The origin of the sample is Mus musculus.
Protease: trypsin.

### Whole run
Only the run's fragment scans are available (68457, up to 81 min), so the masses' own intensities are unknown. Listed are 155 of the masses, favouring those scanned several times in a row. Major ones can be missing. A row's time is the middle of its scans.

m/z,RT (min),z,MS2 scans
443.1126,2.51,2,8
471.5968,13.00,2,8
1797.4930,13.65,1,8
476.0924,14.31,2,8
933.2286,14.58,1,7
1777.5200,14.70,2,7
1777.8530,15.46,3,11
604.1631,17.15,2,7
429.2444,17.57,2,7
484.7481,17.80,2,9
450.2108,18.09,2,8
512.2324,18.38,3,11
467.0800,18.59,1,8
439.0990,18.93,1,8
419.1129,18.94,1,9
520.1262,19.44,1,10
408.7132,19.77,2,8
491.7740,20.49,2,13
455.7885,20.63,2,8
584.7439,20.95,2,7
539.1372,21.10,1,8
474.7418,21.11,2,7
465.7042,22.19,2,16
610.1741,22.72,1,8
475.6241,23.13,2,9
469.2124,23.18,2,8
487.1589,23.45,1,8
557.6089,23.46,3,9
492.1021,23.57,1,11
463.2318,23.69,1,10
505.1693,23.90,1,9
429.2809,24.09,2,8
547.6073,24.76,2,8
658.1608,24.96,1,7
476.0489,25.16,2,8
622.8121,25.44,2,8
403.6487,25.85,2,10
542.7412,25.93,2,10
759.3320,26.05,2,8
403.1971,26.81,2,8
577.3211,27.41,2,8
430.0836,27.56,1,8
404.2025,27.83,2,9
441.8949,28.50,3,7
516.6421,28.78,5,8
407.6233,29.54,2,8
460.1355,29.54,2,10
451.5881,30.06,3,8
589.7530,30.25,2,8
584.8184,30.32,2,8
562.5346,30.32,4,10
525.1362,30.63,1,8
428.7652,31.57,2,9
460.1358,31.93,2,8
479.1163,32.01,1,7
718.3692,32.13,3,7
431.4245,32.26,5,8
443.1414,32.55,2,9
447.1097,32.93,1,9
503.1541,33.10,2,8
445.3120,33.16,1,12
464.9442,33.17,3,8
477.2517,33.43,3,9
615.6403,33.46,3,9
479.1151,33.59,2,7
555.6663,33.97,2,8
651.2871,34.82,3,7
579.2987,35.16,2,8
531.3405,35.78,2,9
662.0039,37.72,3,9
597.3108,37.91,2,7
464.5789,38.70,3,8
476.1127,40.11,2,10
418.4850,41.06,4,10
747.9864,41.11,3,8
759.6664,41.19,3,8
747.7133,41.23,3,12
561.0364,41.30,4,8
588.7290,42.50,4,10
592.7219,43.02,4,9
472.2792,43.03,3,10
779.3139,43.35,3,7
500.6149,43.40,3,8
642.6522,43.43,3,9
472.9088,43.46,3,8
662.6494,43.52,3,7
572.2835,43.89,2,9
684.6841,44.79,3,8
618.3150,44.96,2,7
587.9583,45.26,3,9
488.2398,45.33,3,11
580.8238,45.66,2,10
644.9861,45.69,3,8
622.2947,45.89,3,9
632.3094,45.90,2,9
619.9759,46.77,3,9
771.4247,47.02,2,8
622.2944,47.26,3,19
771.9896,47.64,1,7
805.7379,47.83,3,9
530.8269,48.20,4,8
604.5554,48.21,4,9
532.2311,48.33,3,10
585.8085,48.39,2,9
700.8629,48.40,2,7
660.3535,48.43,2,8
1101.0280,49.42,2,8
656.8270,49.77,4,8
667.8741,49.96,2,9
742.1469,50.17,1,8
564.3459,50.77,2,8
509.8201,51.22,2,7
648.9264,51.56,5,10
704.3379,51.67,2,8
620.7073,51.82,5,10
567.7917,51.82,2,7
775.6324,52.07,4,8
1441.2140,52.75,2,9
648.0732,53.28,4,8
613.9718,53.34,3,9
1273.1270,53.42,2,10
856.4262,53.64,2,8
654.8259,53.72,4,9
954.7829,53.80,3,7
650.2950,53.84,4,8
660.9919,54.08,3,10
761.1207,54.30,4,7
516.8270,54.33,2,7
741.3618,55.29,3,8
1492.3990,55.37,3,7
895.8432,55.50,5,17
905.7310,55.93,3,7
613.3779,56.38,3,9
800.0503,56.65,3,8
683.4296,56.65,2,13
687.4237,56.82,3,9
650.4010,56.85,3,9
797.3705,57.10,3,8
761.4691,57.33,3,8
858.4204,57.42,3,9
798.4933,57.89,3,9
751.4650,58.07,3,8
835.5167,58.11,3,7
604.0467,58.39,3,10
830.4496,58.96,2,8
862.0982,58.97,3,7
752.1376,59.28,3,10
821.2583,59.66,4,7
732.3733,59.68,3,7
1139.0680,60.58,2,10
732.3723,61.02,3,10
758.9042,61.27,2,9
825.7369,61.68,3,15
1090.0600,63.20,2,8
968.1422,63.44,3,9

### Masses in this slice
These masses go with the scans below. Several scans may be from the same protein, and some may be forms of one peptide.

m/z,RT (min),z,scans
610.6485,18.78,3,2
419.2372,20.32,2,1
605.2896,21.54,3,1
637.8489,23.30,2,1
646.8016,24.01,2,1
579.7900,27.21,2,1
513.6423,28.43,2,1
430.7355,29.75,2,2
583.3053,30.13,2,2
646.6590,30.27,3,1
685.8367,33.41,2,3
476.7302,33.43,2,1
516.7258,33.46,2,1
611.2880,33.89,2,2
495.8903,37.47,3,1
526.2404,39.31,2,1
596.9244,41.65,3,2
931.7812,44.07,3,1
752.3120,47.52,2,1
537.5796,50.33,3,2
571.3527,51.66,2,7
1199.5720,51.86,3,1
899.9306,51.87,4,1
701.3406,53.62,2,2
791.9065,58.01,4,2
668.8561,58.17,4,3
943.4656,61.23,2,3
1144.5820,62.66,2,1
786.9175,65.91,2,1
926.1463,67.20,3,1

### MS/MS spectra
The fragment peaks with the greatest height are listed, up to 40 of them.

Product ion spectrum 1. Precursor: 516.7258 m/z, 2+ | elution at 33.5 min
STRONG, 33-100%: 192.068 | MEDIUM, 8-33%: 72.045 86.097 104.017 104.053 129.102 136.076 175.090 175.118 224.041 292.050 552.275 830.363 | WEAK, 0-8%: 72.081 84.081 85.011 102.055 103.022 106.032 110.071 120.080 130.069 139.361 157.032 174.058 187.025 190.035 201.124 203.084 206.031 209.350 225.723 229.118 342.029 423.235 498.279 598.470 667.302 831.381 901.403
Proposed peptides:
1. MAYDETFR (confidence 99%)
Peak assignments:
Imm-E 102.055
Imm-M 104.053
Imm-F 120.080
Imm-Y 136.076
a2 175.090
y1 175.118
b2 203.084
y3 423.235
y4 552.275
y5 667.302
y6 830.363
y7 901.403

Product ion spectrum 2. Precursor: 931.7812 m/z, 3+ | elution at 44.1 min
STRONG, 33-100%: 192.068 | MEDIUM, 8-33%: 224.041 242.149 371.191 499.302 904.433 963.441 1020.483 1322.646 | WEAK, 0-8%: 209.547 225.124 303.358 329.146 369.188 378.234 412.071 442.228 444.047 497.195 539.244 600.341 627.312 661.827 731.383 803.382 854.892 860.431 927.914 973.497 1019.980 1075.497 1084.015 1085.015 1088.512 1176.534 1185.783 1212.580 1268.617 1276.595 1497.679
Proposed peptides:
1. LQEANAQLAEQTC[+71.0371]PHDLEMTPVQR (confidence 99%)
Peak assignments:
b2-NH3 225.124
b2 242.149
int QEA 329.146
b3 371.191
b4 442.228
y4 499.302
b5-NH3 539.244
y5 600.341
b6 627.312
y11++ 661.827
y6 731.383
y14-NH3++ 854.892
y7 860.431
y15++ 927.914
y16++ 963.441
y8 973.497
y17++ 1019.980
y17++ isotope 1020.483
y18-NH3++ 1075.497
y18++ 1084.015
y22++ 1276.595
y11 1322.646

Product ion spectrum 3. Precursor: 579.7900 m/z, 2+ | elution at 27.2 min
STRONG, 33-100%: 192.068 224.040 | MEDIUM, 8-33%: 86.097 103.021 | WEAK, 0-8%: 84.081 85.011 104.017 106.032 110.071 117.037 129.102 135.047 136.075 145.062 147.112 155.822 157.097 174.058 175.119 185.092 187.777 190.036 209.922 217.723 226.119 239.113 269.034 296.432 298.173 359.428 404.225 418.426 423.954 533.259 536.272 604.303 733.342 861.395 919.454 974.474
Proposed peptides:
1. SPLQEAEGTAR (confidence 99%)
Peak assignments:
Imm-L/I 86.097
a2 157.097
y1 175.119
b2 185.092
b3 298.173
y4 404.225
y5 533.259
y10++ 536.272
y6 604.303
y7 733.342
y8 861.395
y9 974.474

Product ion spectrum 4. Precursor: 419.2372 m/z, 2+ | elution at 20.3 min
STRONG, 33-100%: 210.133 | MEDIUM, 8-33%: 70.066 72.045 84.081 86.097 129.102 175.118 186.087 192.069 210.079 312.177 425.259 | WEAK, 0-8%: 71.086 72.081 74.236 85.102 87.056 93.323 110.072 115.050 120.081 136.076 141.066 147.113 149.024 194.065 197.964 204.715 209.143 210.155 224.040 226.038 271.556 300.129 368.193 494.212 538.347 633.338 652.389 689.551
Proposed peptides:
1. ANINLHR (confidence 85%)
2. ANNILHR (confidence 5%)
These differ by one swap of neighbours.
Peak assignments for the leading candidate:
Imm-L/I 86.097
Imm-N 87.056
Imm-H 110.072
y1 175.118
b2 186.087
y2 312.177
y3 425.259
y5 652.389

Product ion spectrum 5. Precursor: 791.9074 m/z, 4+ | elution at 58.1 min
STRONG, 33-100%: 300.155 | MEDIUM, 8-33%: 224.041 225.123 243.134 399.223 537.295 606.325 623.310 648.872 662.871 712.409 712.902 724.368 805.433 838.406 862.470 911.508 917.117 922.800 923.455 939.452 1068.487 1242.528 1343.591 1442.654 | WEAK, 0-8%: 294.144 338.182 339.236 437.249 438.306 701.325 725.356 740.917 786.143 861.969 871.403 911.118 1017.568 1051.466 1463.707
Proposed peptides:
1. [+42.0106]-SIGVPIKVLHEAEGHIVTC[+71.0371]ETNTGEVYR (confidence 99%)
Peak assignments:
b2-H2O 225.123
b2 243.134
b3 300.155
y2 338.182
int PIK 339.236
b4 399.223
y3 437.249
int VPIK 438.306
b15+++ 537.295
y5 623.310
y6 724.368
b15++ 805.433
y7 838.406
b16++ 861.969
b16++ isotope 862.470
b17++ 911.508
y24+++ 922.800
y8 939.452
y9-NH3 1051.466
y9 1068.487
y10 1242.528
y11 1343.591
y12 1442.654

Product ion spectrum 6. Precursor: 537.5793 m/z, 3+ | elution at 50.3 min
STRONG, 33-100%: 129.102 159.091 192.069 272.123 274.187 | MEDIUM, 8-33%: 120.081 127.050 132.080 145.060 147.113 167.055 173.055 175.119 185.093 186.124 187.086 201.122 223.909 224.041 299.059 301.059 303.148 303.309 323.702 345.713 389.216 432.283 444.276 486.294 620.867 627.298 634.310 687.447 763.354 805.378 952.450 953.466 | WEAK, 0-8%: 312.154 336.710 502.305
Proposed peptides:
1. DGWDGKFC[+71.0371]EIDVR (confidence 99%)
Peak assignments:
Imm-F 120.081
a2 145.060
Imm-W 159.091
b2 173.055
y1 175.119
y2 274.187
y3 389.216
y4 502.305
y6 805.378
y7 952.450

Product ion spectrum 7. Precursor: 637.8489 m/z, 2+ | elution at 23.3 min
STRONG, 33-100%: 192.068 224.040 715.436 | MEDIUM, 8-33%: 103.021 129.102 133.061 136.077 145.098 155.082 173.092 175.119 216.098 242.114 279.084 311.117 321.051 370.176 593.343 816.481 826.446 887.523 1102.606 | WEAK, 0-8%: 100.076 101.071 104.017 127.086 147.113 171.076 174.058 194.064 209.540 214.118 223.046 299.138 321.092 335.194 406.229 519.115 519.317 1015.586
Proposed peptides:
1. ATSGAATPVIASTK (confidence 99%)
Peak assignments:
y1-H2O 129.102
a2 145.098
y1 147.113
b2-H2O 155.082
b2 173.092
int SGA 216.098
b3-H2O 242.114
b4-H2O 299.138
y3 335.194
b5-H2O 370.176
y4 406.229
y5 519.317
y7 715.436
y8 816.481
y9 887.523
y11 1015.586
y12 1102.606

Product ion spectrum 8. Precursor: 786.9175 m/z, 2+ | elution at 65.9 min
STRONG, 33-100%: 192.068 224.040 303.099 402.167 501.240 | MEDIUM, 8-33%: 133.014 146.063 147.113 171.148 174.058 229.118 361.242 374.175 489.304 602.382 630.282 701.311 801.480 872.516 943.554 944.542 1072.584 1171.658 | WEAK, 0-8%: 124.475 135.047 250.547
Proposed peptides:
1. [+42.0106]-MEVVEAAAQLQTLK (confidence 99%)
Peak assignments:
a1 146.063
y1 147.113
b1 174.058
int EV 229.118
b2 303.099
y3 361.242
a3 374.175
b3 402.167
y4 489.304
b4 501.240
y5 602.382
b5 630.282
b6 701.311
y7 801.480
y8 872.516
y9 943.554
y10 1072.584
y11 1171.658

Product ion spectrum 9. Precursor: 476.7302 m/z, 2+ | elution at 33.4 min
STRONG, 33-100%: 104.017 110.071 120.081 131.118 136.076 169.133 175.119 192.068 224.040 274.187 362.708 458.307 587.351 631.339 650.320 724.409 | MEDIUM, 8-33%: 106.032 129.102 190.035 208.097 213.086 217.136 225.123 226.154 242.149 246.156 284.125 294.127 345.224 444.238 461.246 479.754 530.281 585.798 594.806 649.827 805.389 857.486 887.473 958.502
Against scan 6, the neutral mass is about 658.27 Da lighter. Shared peaks include scan 6's y1, y2 and y6.
Proposed peptides:
1. FC[+71.0371]EIDVR (confidence 99%)
Peak assignments:
Imm-F 120.081
y1 175.119
y2 274.187
a2 294.127
y5 631.339
y6 805.389
Likely interfering peptide: LQETAYHELVAR (3+, m/z 477.25): b2 242.149, y2 246.156, y3 345.224, y4 458.307, y5 587.351, y6 724.409, y7 887.473

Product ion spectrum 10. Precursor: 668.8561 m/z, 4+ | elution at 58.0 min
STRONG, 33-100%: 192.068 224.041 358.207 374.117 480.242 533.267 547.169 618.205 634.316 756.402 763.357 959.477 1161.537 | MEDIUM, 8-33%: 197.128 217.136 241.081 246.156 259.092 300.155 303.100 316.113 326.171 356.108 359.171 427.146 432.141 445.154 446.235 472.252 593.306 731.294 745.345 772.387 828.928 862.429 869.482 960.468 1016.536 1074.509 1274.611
Proposed peptides:
1. KQKVEGSEPTTPFNLFIGNLNPNK (confidence 90%)
Peak assignments:
y3 358.207
y4 472.252
b11++ 593.306
y7 756.402
b14++ 772.387
b15++ 828.928
y8 869.482
y9 1016.536

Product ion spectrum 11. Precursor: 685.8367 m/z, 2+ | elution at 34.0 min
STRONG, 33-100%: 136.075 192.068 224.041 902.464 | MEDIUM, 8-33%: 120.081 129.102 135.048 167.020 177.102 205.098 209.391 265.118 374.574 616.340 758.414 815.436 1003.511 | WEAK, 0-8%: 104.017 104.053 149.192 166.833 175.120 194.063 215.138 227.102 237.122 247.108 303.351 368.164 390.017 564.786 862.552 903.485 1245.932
Proposed peptides:
1. GFYTSGAAPSVSAR (confidence 99%)
Peak assignments:
Imm-F 120.081
Imm-Y 136.075
y1 175.120
a2 177.102
b2 205.098
int YT-CO 237.122
int YT-H2O 247.108
int YT 265.118
b3 368.164
y6 616.340
y8 758.414
y9 815.436
y10 902.464
y11 1003.511

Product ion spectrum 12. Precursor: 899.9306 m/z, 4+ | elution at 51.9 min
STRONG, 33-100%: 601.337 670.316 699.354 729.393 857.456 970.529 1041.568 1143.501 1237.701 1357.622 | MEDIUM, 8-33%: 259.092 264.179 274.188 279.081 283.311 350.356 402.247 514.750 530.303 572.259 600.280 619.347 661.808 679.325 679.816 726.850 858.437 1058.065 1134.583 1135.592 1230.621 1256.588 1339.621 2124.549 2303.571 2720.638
Proposed peptides:
1. RGNNSAVGSNADLTIEEDEEEEPVALQQAQQVR (confidence 90%)
Peak assignments:
int EE 259.092
y2 274.188
y3 402.247
b11++ 514.750
y4 530.303
b12++ 572.259
b6 600.280
y5 601.337
y11++ 619.347
b14-H2O++ 670.316
b14++ 679.325
b7 699.354
b15-H2O++ 726.850
y6 729.393
y7 857.456
y8 970.529
y9 1041.568
b12 1143.501
y11 1237.701
b13 1256.588
b14-H2O 1339.621
b14 1357.622

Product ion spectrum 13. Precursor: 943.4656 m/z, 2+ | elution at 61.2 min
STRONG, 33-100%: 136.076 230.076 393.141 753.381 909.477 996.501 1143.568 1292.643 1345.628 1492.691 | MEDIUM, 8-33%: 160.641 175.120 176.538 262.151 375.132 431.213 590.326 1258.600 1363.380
Proposed peptides: unassigned

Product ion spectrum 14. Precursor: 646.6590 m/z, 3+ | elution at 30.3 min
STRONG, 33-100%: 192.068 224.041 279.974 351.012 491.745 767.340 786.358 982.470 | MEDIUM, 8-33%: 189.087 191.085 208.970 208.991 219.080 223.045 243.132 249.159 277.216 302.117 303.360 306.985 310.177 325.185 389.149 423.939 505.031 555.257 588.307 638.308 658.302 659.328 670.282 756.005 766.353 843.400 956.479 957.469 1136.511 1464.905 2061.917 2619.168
Proposed peptides:
1. TAGQKPEMLPVQSSSYSK (confidence 60%)
Peak assignments:
int PVQ 325.185
y9++ 491.745
y6 658.302
y7 786.358
b8 843.400
b9 956.479
y9 982.470

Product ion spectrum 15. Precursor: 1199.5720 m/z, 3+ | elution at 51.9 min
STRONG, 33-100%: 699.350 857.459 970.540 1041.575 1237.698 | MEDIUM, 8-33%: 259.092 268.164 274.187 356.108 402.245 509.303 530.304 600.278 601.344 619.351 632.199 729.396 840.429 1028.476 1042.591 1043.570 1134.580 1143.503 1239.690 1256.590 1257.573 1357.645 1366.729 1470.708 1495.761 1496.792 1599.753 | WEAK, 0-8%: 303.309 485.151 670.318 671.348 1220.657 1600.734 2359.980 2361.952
The same neutral mass as scan 12, at another charge and at about the same time. Recurring here: that scan's y4, y5, y6, y7, y8, y9, y11 and y11++.
Proposed peptides:
1. RGNNSAVGSNADLTIEEDEEEEPVALQQAQQVR (confidence 99%)
Peak assignments:
int EE 259.092
int PVA 268.164
y2 274.187
y3 402.245
int PVALQ 509.303
y4 530.304
b6 600.278
y5 601.344
y11++ 619.351
b14-H2O++ 670.318
b7 699.350
y6 729.396
y7-NH3 840.429
y7 857.459
y8 970.540
b11 1028.476
y9 1041.575
b12 1143.503
y11-NH3 1220.657
y11 1237.698
b13 1256.590
b14 1357.645
y12 1366.729
b15 1470.708
y13 1495.761
b16 1599.753
b22 2359.980

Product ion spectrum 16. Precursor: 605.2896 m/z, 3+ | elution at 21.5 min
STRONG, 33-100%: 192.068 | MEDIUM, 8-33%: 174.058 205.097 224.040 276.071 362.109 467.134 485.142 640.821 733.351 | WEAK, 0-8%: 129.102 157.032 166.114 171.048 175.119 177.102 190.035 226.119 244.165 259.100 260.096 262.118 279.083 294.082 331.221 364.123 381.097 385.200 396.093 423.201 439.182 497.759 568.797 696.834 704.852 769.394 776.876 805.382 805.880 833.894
Proposed peptides:
1. FGGSGQGSAAPQPPEDRR (confidence 99%)
Peak assignments:
y2++ 166.114
y1 175.119
a2 177.102
b2 205.097
b3 262.118
y2 331.221
y6++ 385.200
int PPED 439.182
y8++ 497.759
y10++ 568.797
y12++ 640.821
y13++ 704.852
y14++ 733.351
y6 769.394
y15++ 776.876
y16++ 805.382
y16++ isotope 805.880
y17++ 833.894

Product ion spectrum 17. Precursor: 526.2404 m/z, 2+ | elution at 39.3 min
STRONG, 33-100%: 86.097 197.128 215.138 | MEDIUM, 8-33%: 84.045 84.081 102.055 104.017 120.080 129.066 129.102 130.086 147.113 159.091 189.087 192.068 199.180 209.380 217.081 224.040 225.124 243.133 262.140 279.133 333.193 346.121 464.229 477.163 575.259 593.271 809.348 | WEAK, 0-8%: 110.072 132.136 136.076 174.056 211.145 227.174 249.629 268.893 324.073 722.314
Proposed peptides:
1. EISEEMWK (confidence 99%)
Peak assignments:
Imm-E-H2O 84.045
Imm-K-NH3 84.081
Imm-L/I 86.097
a1 102.055
y1-H2O 129.102
y1-NH3 130.086
y1 147.113
Imm-W 159.091
int SE-CO 189.087
a2 215.138
int SE 217.081
b2-H2O 225.124
b2 243.133
y2 333.193
int SEE 346.121
y3 464.229
int SEEM 477.163
y4-H2O 575.259
y4 593.271
y5 722.314
y6 809.348

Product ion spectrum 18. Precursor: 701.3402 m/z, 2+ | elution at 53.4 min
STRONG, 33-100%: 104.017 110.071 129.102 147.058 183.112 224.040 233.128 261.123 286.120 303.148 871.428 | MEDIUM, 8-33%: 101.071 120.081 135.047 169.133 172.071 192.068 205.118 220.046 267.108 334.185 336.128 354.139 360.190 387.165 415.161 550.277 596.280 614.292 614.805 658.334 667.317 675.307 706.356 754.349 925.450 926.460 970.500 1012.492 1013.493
Proposed peptides:
1. FDKSAFDIAMEK (confidence 60%)
Peak assignments:
Imm-F 120.081
y1-H2O 129.102
y6 706.356

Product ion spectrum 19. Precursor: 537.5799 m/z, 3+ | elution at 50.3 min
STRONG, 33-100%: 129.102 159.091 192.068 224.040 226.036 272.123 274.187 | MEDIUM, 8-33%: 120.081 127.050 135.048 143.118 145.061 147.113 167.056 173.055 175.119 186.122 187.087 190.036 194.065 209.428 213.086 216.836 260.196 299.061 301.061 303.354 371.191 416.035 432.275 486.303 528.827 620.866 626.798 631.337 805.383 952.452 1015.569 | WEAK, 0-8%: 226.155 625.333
The same precursor as scan 6 and at about the same time. Shared peaks include that scan's b2, y1, y2, y6 and y7.
Proposed peptides:
1. DGWDGKFC[+71.0371]EIDVR (confidence 99%)
Peak assignments:
Imm-F 120.081
a2 145.061
Imm-W 159.091
b2 173.055
y1 175.119
y2 274.187
y10++ 626.798
y5 631.337
y6 805.383
y7 952.452

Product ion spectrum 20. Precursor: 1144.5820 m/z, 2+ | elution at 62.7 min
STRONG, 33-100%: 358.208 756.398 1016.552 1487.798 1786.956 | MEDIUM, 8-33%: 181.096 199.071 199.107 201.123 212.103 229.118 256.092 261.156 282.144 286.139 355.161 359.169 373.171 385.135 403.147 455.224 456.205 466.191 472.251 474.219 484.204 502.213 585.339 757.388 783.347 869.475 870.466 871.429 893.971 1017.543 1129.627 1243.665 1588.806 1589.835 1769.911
Compared with scan 10, the neutral mass is about 384.25 Da lighter. The peaks in common include scan 10's y3, y4, y7, y8 and y9.
Proposed peptides:
1. VEGSEPTTPFNLFIGNLNPNK (confidence 99%)
Peak assignments:
int PT-H2O 181.096
int PT 199.107
a2 201.123
int NP 212.103
b2 229.118
y2 261.156
b3 286.139
b4-H2O 355.161
y3 358.208
int PFN 359.169
b4 373.171
int EGSE 403.147
y4-NH3 455.224
y4 472.251
a5 474.219
b5-H2O 484.204
b5 502.213
y5 585.339
y7 756.398
b8-H2O 783.347
y8 869.475
y16++ 893.971
y9 1016.552
y10 1129.627
y11 1243.665
y13 1487.798
y16-NH3 1769.911
y16 1786.956

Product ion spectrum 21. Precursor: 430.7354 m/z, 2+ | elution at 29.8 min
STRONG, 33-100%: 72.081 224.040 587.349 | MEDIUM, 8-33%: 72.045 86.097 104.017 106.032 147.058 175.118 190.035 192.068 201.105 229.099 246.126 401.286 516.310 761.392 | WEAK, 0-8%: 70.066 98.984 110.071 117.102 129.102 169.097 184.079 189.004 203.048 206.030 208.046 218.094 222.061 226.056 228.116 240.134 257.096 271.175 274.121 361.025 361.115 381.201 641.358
Proposed peptides:
1. VC[+71.0371]ADLIR (confidence 99%)
Peak assignments:
Imm-V 72.081
Imm-L/I 86.097
y1 175.118
a2 246.126
y2-NH3 271.175
b2 274.121
int C[+71.0371]AD 361.115
y6++ 381.201
y3 401.286
y4 516.310
y5 587.349
y6 761.392

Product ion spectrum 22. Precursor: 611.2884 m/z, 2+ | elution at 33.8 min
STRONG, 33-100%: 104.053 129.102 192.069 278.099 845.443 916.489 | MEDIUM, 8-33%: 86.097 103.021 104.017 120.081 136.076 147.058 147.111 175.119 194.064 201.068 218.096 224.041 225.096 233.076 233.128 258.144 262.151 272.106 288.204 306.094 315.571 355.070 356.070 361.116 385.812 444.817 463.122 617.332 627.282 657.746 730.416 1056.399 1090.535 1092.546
Proposed peptides:
1. MC[+71.0371]ADLSQNLR (confidence 99%)
Peak assignments:
Imm-L/I 86.097
Imm-M 104.053
y1 175.119
a2 278.099
y2 288.204
b2 306.094
int C[+71.0371]AD 361.116
y5 617.332
y6 730.416
y7 845.443
y8 916.489
y9 1090.535

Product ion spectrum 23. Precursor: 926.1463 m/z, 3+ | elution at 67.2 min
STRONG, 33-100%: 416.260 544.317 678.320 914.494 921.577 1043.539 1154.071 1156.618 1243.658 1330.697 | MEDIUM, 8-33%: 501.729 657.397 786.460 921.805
Proposed peptides:
1. YC[+71.0371]VQLSQIQSQISALEEQLQQIR (confidence 90%)
Peak assignments:
y3 416.260
y4 544.317
y5 657.397
b5 678.320
y7 914.494
y8 1043.539
y9 1156.618

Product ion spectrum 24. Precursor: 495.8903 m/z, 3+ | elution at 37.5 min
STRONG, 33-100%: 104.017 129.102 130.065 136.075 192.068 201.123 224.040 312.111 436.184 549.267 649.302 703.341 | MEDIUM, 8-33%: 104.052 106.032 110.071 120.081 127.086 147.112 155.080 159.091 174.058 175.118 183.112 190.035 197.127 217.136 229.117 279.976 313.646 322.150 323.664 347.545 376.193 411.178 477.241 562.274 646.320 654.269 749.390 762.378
Proposed peptides:
1. C[+71.0371]HVGWEGPLC[+71.0371]DK (confidence 99%)
Peak assignments:
Imm-H 110.071
y1-H2O 129.102
y1 147.112
Imm-W 159.091
b2 312.111
y5++ 323.664
b3 411.178
y3 436.184
y4 549.267
y5 646.320
b5 654.269
y6 703.341

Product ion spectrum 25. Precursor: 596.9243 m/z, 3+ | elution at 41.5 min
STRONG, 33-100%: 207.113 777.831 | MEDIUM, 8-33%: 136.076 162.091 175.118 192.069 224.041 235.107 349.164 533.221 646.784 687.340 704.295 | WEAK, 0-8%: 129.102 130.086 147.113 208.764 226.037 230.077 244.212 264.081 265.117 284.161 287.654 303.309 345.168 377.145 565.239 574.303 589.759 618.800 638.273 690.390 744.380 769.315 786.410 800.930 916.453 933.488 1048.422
Proposed peptides:
1. SFFDNISC[+71.0371]DDNRER (confidence 99%)
Peak assignments:
y1 175.118
a2 207.113
int DN 230.077
b2 235.107
y4++ 287.654
y5++ 345.168
int FDN 377.145
y8++ 533.221
y4 574.303
y9++ 589.759
y10-NH3++ 638.273
y10++ 646.784
y11++ 704.295
y12-NH3++ 769.315
y12++ 777.831

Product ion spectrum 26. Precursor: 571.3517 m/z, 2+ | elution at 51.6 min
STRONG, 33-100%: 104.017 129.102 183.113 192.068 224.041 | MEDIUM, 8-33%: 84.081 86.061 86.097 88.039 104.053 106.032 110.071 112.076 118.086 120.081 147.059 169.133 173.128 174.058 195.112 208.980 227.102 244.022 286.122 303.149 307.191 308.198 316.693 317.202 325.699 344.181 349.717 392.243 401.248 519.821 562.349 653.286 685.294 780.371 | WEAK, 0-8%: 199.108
Proposed peptides: not identified

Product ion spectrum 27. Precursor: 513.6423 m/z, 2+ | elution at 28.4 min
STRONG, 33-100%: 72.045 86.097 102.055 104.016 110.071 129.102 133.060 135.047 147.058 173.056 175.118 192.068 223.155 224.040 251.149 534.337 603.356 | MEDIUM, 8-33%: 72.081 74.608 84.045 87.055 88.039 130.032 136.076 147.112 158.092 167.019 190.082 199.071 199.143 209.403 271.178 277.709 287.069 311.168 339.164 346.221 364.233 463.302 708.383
Proposed peptides: no confident match

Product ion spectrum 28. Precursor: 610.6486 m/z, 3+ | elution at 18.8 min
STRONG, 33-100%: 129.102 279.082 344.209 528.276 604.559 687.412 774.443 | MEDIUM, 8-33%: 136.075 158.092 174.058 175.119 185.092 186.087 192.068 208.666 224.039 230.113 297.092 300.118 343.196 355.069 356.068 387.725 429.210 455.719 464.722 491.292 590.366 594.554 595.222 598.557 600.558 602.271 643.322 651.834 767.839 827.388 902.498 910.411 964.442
Proposed peptides:
1. NAKDVPSDTQSPVSTKR (confidence 75%)
Peak assignments:
a2 158.092
y1 175.119
int PS 185.092
b2 186.087
int TQ 230.113
int PSD 300.118
int KDV 343.196
y6++ 344.209
y7++ 387.725
b4 429.210
b9-H2O++ 455.719
b9++ 464.722
y4 491.292
b5 528.276
y5 590.366
y12-NH3++ 643.322
y12++ 651.834
y6 687.412
y7 774.443
b8 827.388
y8 902.498

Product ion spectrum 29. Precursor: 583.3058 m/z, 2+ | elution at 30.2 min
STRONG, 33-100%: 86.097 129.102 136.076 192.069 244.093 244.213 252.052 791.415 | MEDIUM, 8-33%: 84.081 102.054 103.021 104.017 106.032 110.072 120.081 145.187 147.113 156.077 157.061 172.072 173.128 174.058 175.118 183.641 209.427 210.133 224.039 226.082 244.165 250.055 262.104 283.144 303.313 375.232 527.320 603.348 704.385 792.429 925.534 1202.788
Proposed peptides:
1. SSSISTIDTVR (confidence 99%)
Peak assignments:
Imm-L/I 86.097
b2-H2O 157.061
y1 175.118
b3-H2O 244.093
b3 262.104
y3 375.232
y5 603.348
y6 704.385
y7 791.415

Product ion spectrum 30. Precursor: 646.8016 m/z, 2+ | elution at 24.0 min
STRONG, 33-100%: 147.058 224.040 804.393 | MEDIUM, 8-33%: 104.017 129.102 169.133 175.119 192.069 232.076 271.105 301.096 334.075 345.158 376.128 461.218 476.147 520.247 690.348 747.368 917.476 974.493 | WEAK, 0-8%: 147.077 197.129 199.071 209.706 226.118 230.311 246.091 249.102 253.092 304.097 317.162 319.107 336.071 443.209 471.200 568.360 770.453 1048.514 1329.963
Proposed peptides:
1. GSC[+71.0371]GIGGGIGGGSSR (confidence 99%)
Peak assignments:
y1 175.119
int C[+71.0371]G 232.076
b3-H2O 301.096
b3 319.107
int C[+71.0371]GI 345.158
b4 376.128
b5-H2O 471.200
y6 520.247
y8 690.348
y9 747.368
y10 804.393
y11 917.476
y12 974.493

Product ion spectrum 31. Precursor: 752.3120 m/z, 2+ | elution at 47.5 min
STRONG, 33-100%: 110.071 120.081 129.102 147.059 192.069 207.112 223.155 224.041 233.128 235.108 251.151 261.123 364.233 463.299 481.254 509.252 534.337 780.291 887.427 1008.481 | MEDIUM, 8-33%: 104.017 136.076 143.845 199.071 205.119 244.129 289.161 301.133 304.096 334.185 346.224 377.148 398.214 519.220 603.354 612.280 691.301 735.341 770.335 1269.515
Proposed peptides:
1. SFFDNISC[+71.0371]DDNR (confidence 90%)
Peak assignments:
Imm-F 120.081
a2 207.112
b2 235.108
y2 289.161
int FDN 377.148
y4 519.220
y6 780.291
y10 1269.515

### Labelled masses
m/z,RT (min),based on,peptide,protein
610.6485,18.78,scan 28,NAKDVPSDTQSPVSTKR (uncertain),-
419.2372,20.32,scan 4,ANINLHR,Bnc2
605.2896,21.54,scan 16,FGGSGQGSAAPQPPEDRR,Naf1
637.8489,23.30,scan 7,ATSGAATPVIASTK,Bnc2
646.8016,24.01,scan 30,GSC[+71.0371]GIGGGIGGGSSR,"KRT14 of Homo sapiens (or a close relative), a contaminant"
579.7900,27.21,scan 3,SPLQEAEGTAR,Alms1
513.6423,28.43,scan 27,not assigned,-
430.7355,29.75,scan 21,VC[+71.0371]ADLIR,Rps20
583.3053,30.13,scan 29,SSSISTIDTVR,Alms1
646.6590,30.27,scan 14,TAGQKPEMLPVQSSSYSK (uncertain),"Alms1, if the peptide is right"
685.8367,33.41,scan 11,GFYTSGAAPSVSAR,Rfc1
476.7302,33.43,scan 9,FC[+71.0371]EIDVR,Dlk1
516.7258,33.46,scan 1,MAYDETFR,Alms1
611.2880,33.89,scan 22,MC[+71.0371]ADLSQNLR,H60a
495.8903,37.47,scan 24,C[+71.0371]HVGWEGPLC[+71.0371]DK,Dlk1
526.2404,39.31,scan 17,EISEEMWK,H60a
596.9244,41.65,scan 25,SFFDNISC[+71.0371]DDNRER,Lsm14a
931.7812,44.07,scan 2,LQEANAQLAEQTC[+71.0371]PHDLEMTPVQR,Llgl1
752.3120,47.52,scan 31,SFFDNISC[+71.0371]DDNR,Lsm14a
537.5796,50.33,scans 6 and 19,DGWDGKFC[+71.0371]EIDVR,Dlk1
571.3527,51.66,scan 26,not assigned,-
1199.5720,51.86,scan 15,RGNNSAVGSNADLTIEEDEEEEPVALQQAQQVR,Cavin2
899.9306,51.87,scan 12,RGNNSAVGSNADLTIEEDEEEEPVALQQAQQVR,Cavin2
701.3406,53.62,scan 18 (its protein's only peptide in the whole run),FDKSAFDIAMEK (uncertain),"Gabpb2, if the peptide is right (rests on one peptide)"
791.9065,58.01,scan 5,[+42.0106]-SIGVPIKVLHEAEGHIVTC[+71.0371]ETNTGEVYR,Snrpd3
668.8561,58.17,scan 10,KQKVEGSEPTTPFNLFIGNLNPNK,Ncl
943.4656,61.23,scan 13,not assigned,-
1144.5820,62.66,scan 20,VEGSEPTTPFNLFIGNLNPNK,Ncl
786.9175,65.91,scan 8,[+42.0106]-MEVVEAAAQLQTLK,Naf1
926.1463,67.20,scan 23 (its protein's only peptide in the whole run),YC[+71.0371]VQLSQIQSQISALEEQLQQIR,"Krt10 (or a close relative), a contaminant (rests on one peptide)"

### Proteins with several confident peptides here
- Scans 1, 3 and 29: 3 peptides of Centrosome-associated protein ALMS1 (Alms1, Q8K4E0). These scans cover residues 1520-1538 and 2873-2883 of its 3251 residues. Scan 14 may belong here too.
- Scans 4 and 7: 2 peptides of Zinc finger protein basonuclin-2 (Bnc2, Q8BMQ3). These scans cover residues 541-554 and 911-917 of its 1127 residues.
- Scans 6, 9, 19 and 24: 3 peptides of Protein delta homolog 1 (Dlk1, Q09163). These scans cover residues 45-56 and 78-90 of its 385 residues.
- Scans 8 and 16: 2 peptides of H/ACA ribonucleoprotein complex non-core subunit NAF1 (Naf1, Q3UMQ8). These scans cover residues 1-32 of its 489 residues.
- Scans 10 and 20: 2 peptides of Nucleolin (Ncl, P09405). These scans cover residues 297-320 of its 707 residues.
- Scans 17 and 22: 2 peptides of Histocompatibility antigen 60a (H60a, Q3TDZ7). These scans cover residues 72-89 of its 262 residues.
- Scans 25 and 31: 2 peptides of Protein LSM14 homolog A (Lsm14a, Q8K2F8). These scans cover residues 367-380 of its 462 residues.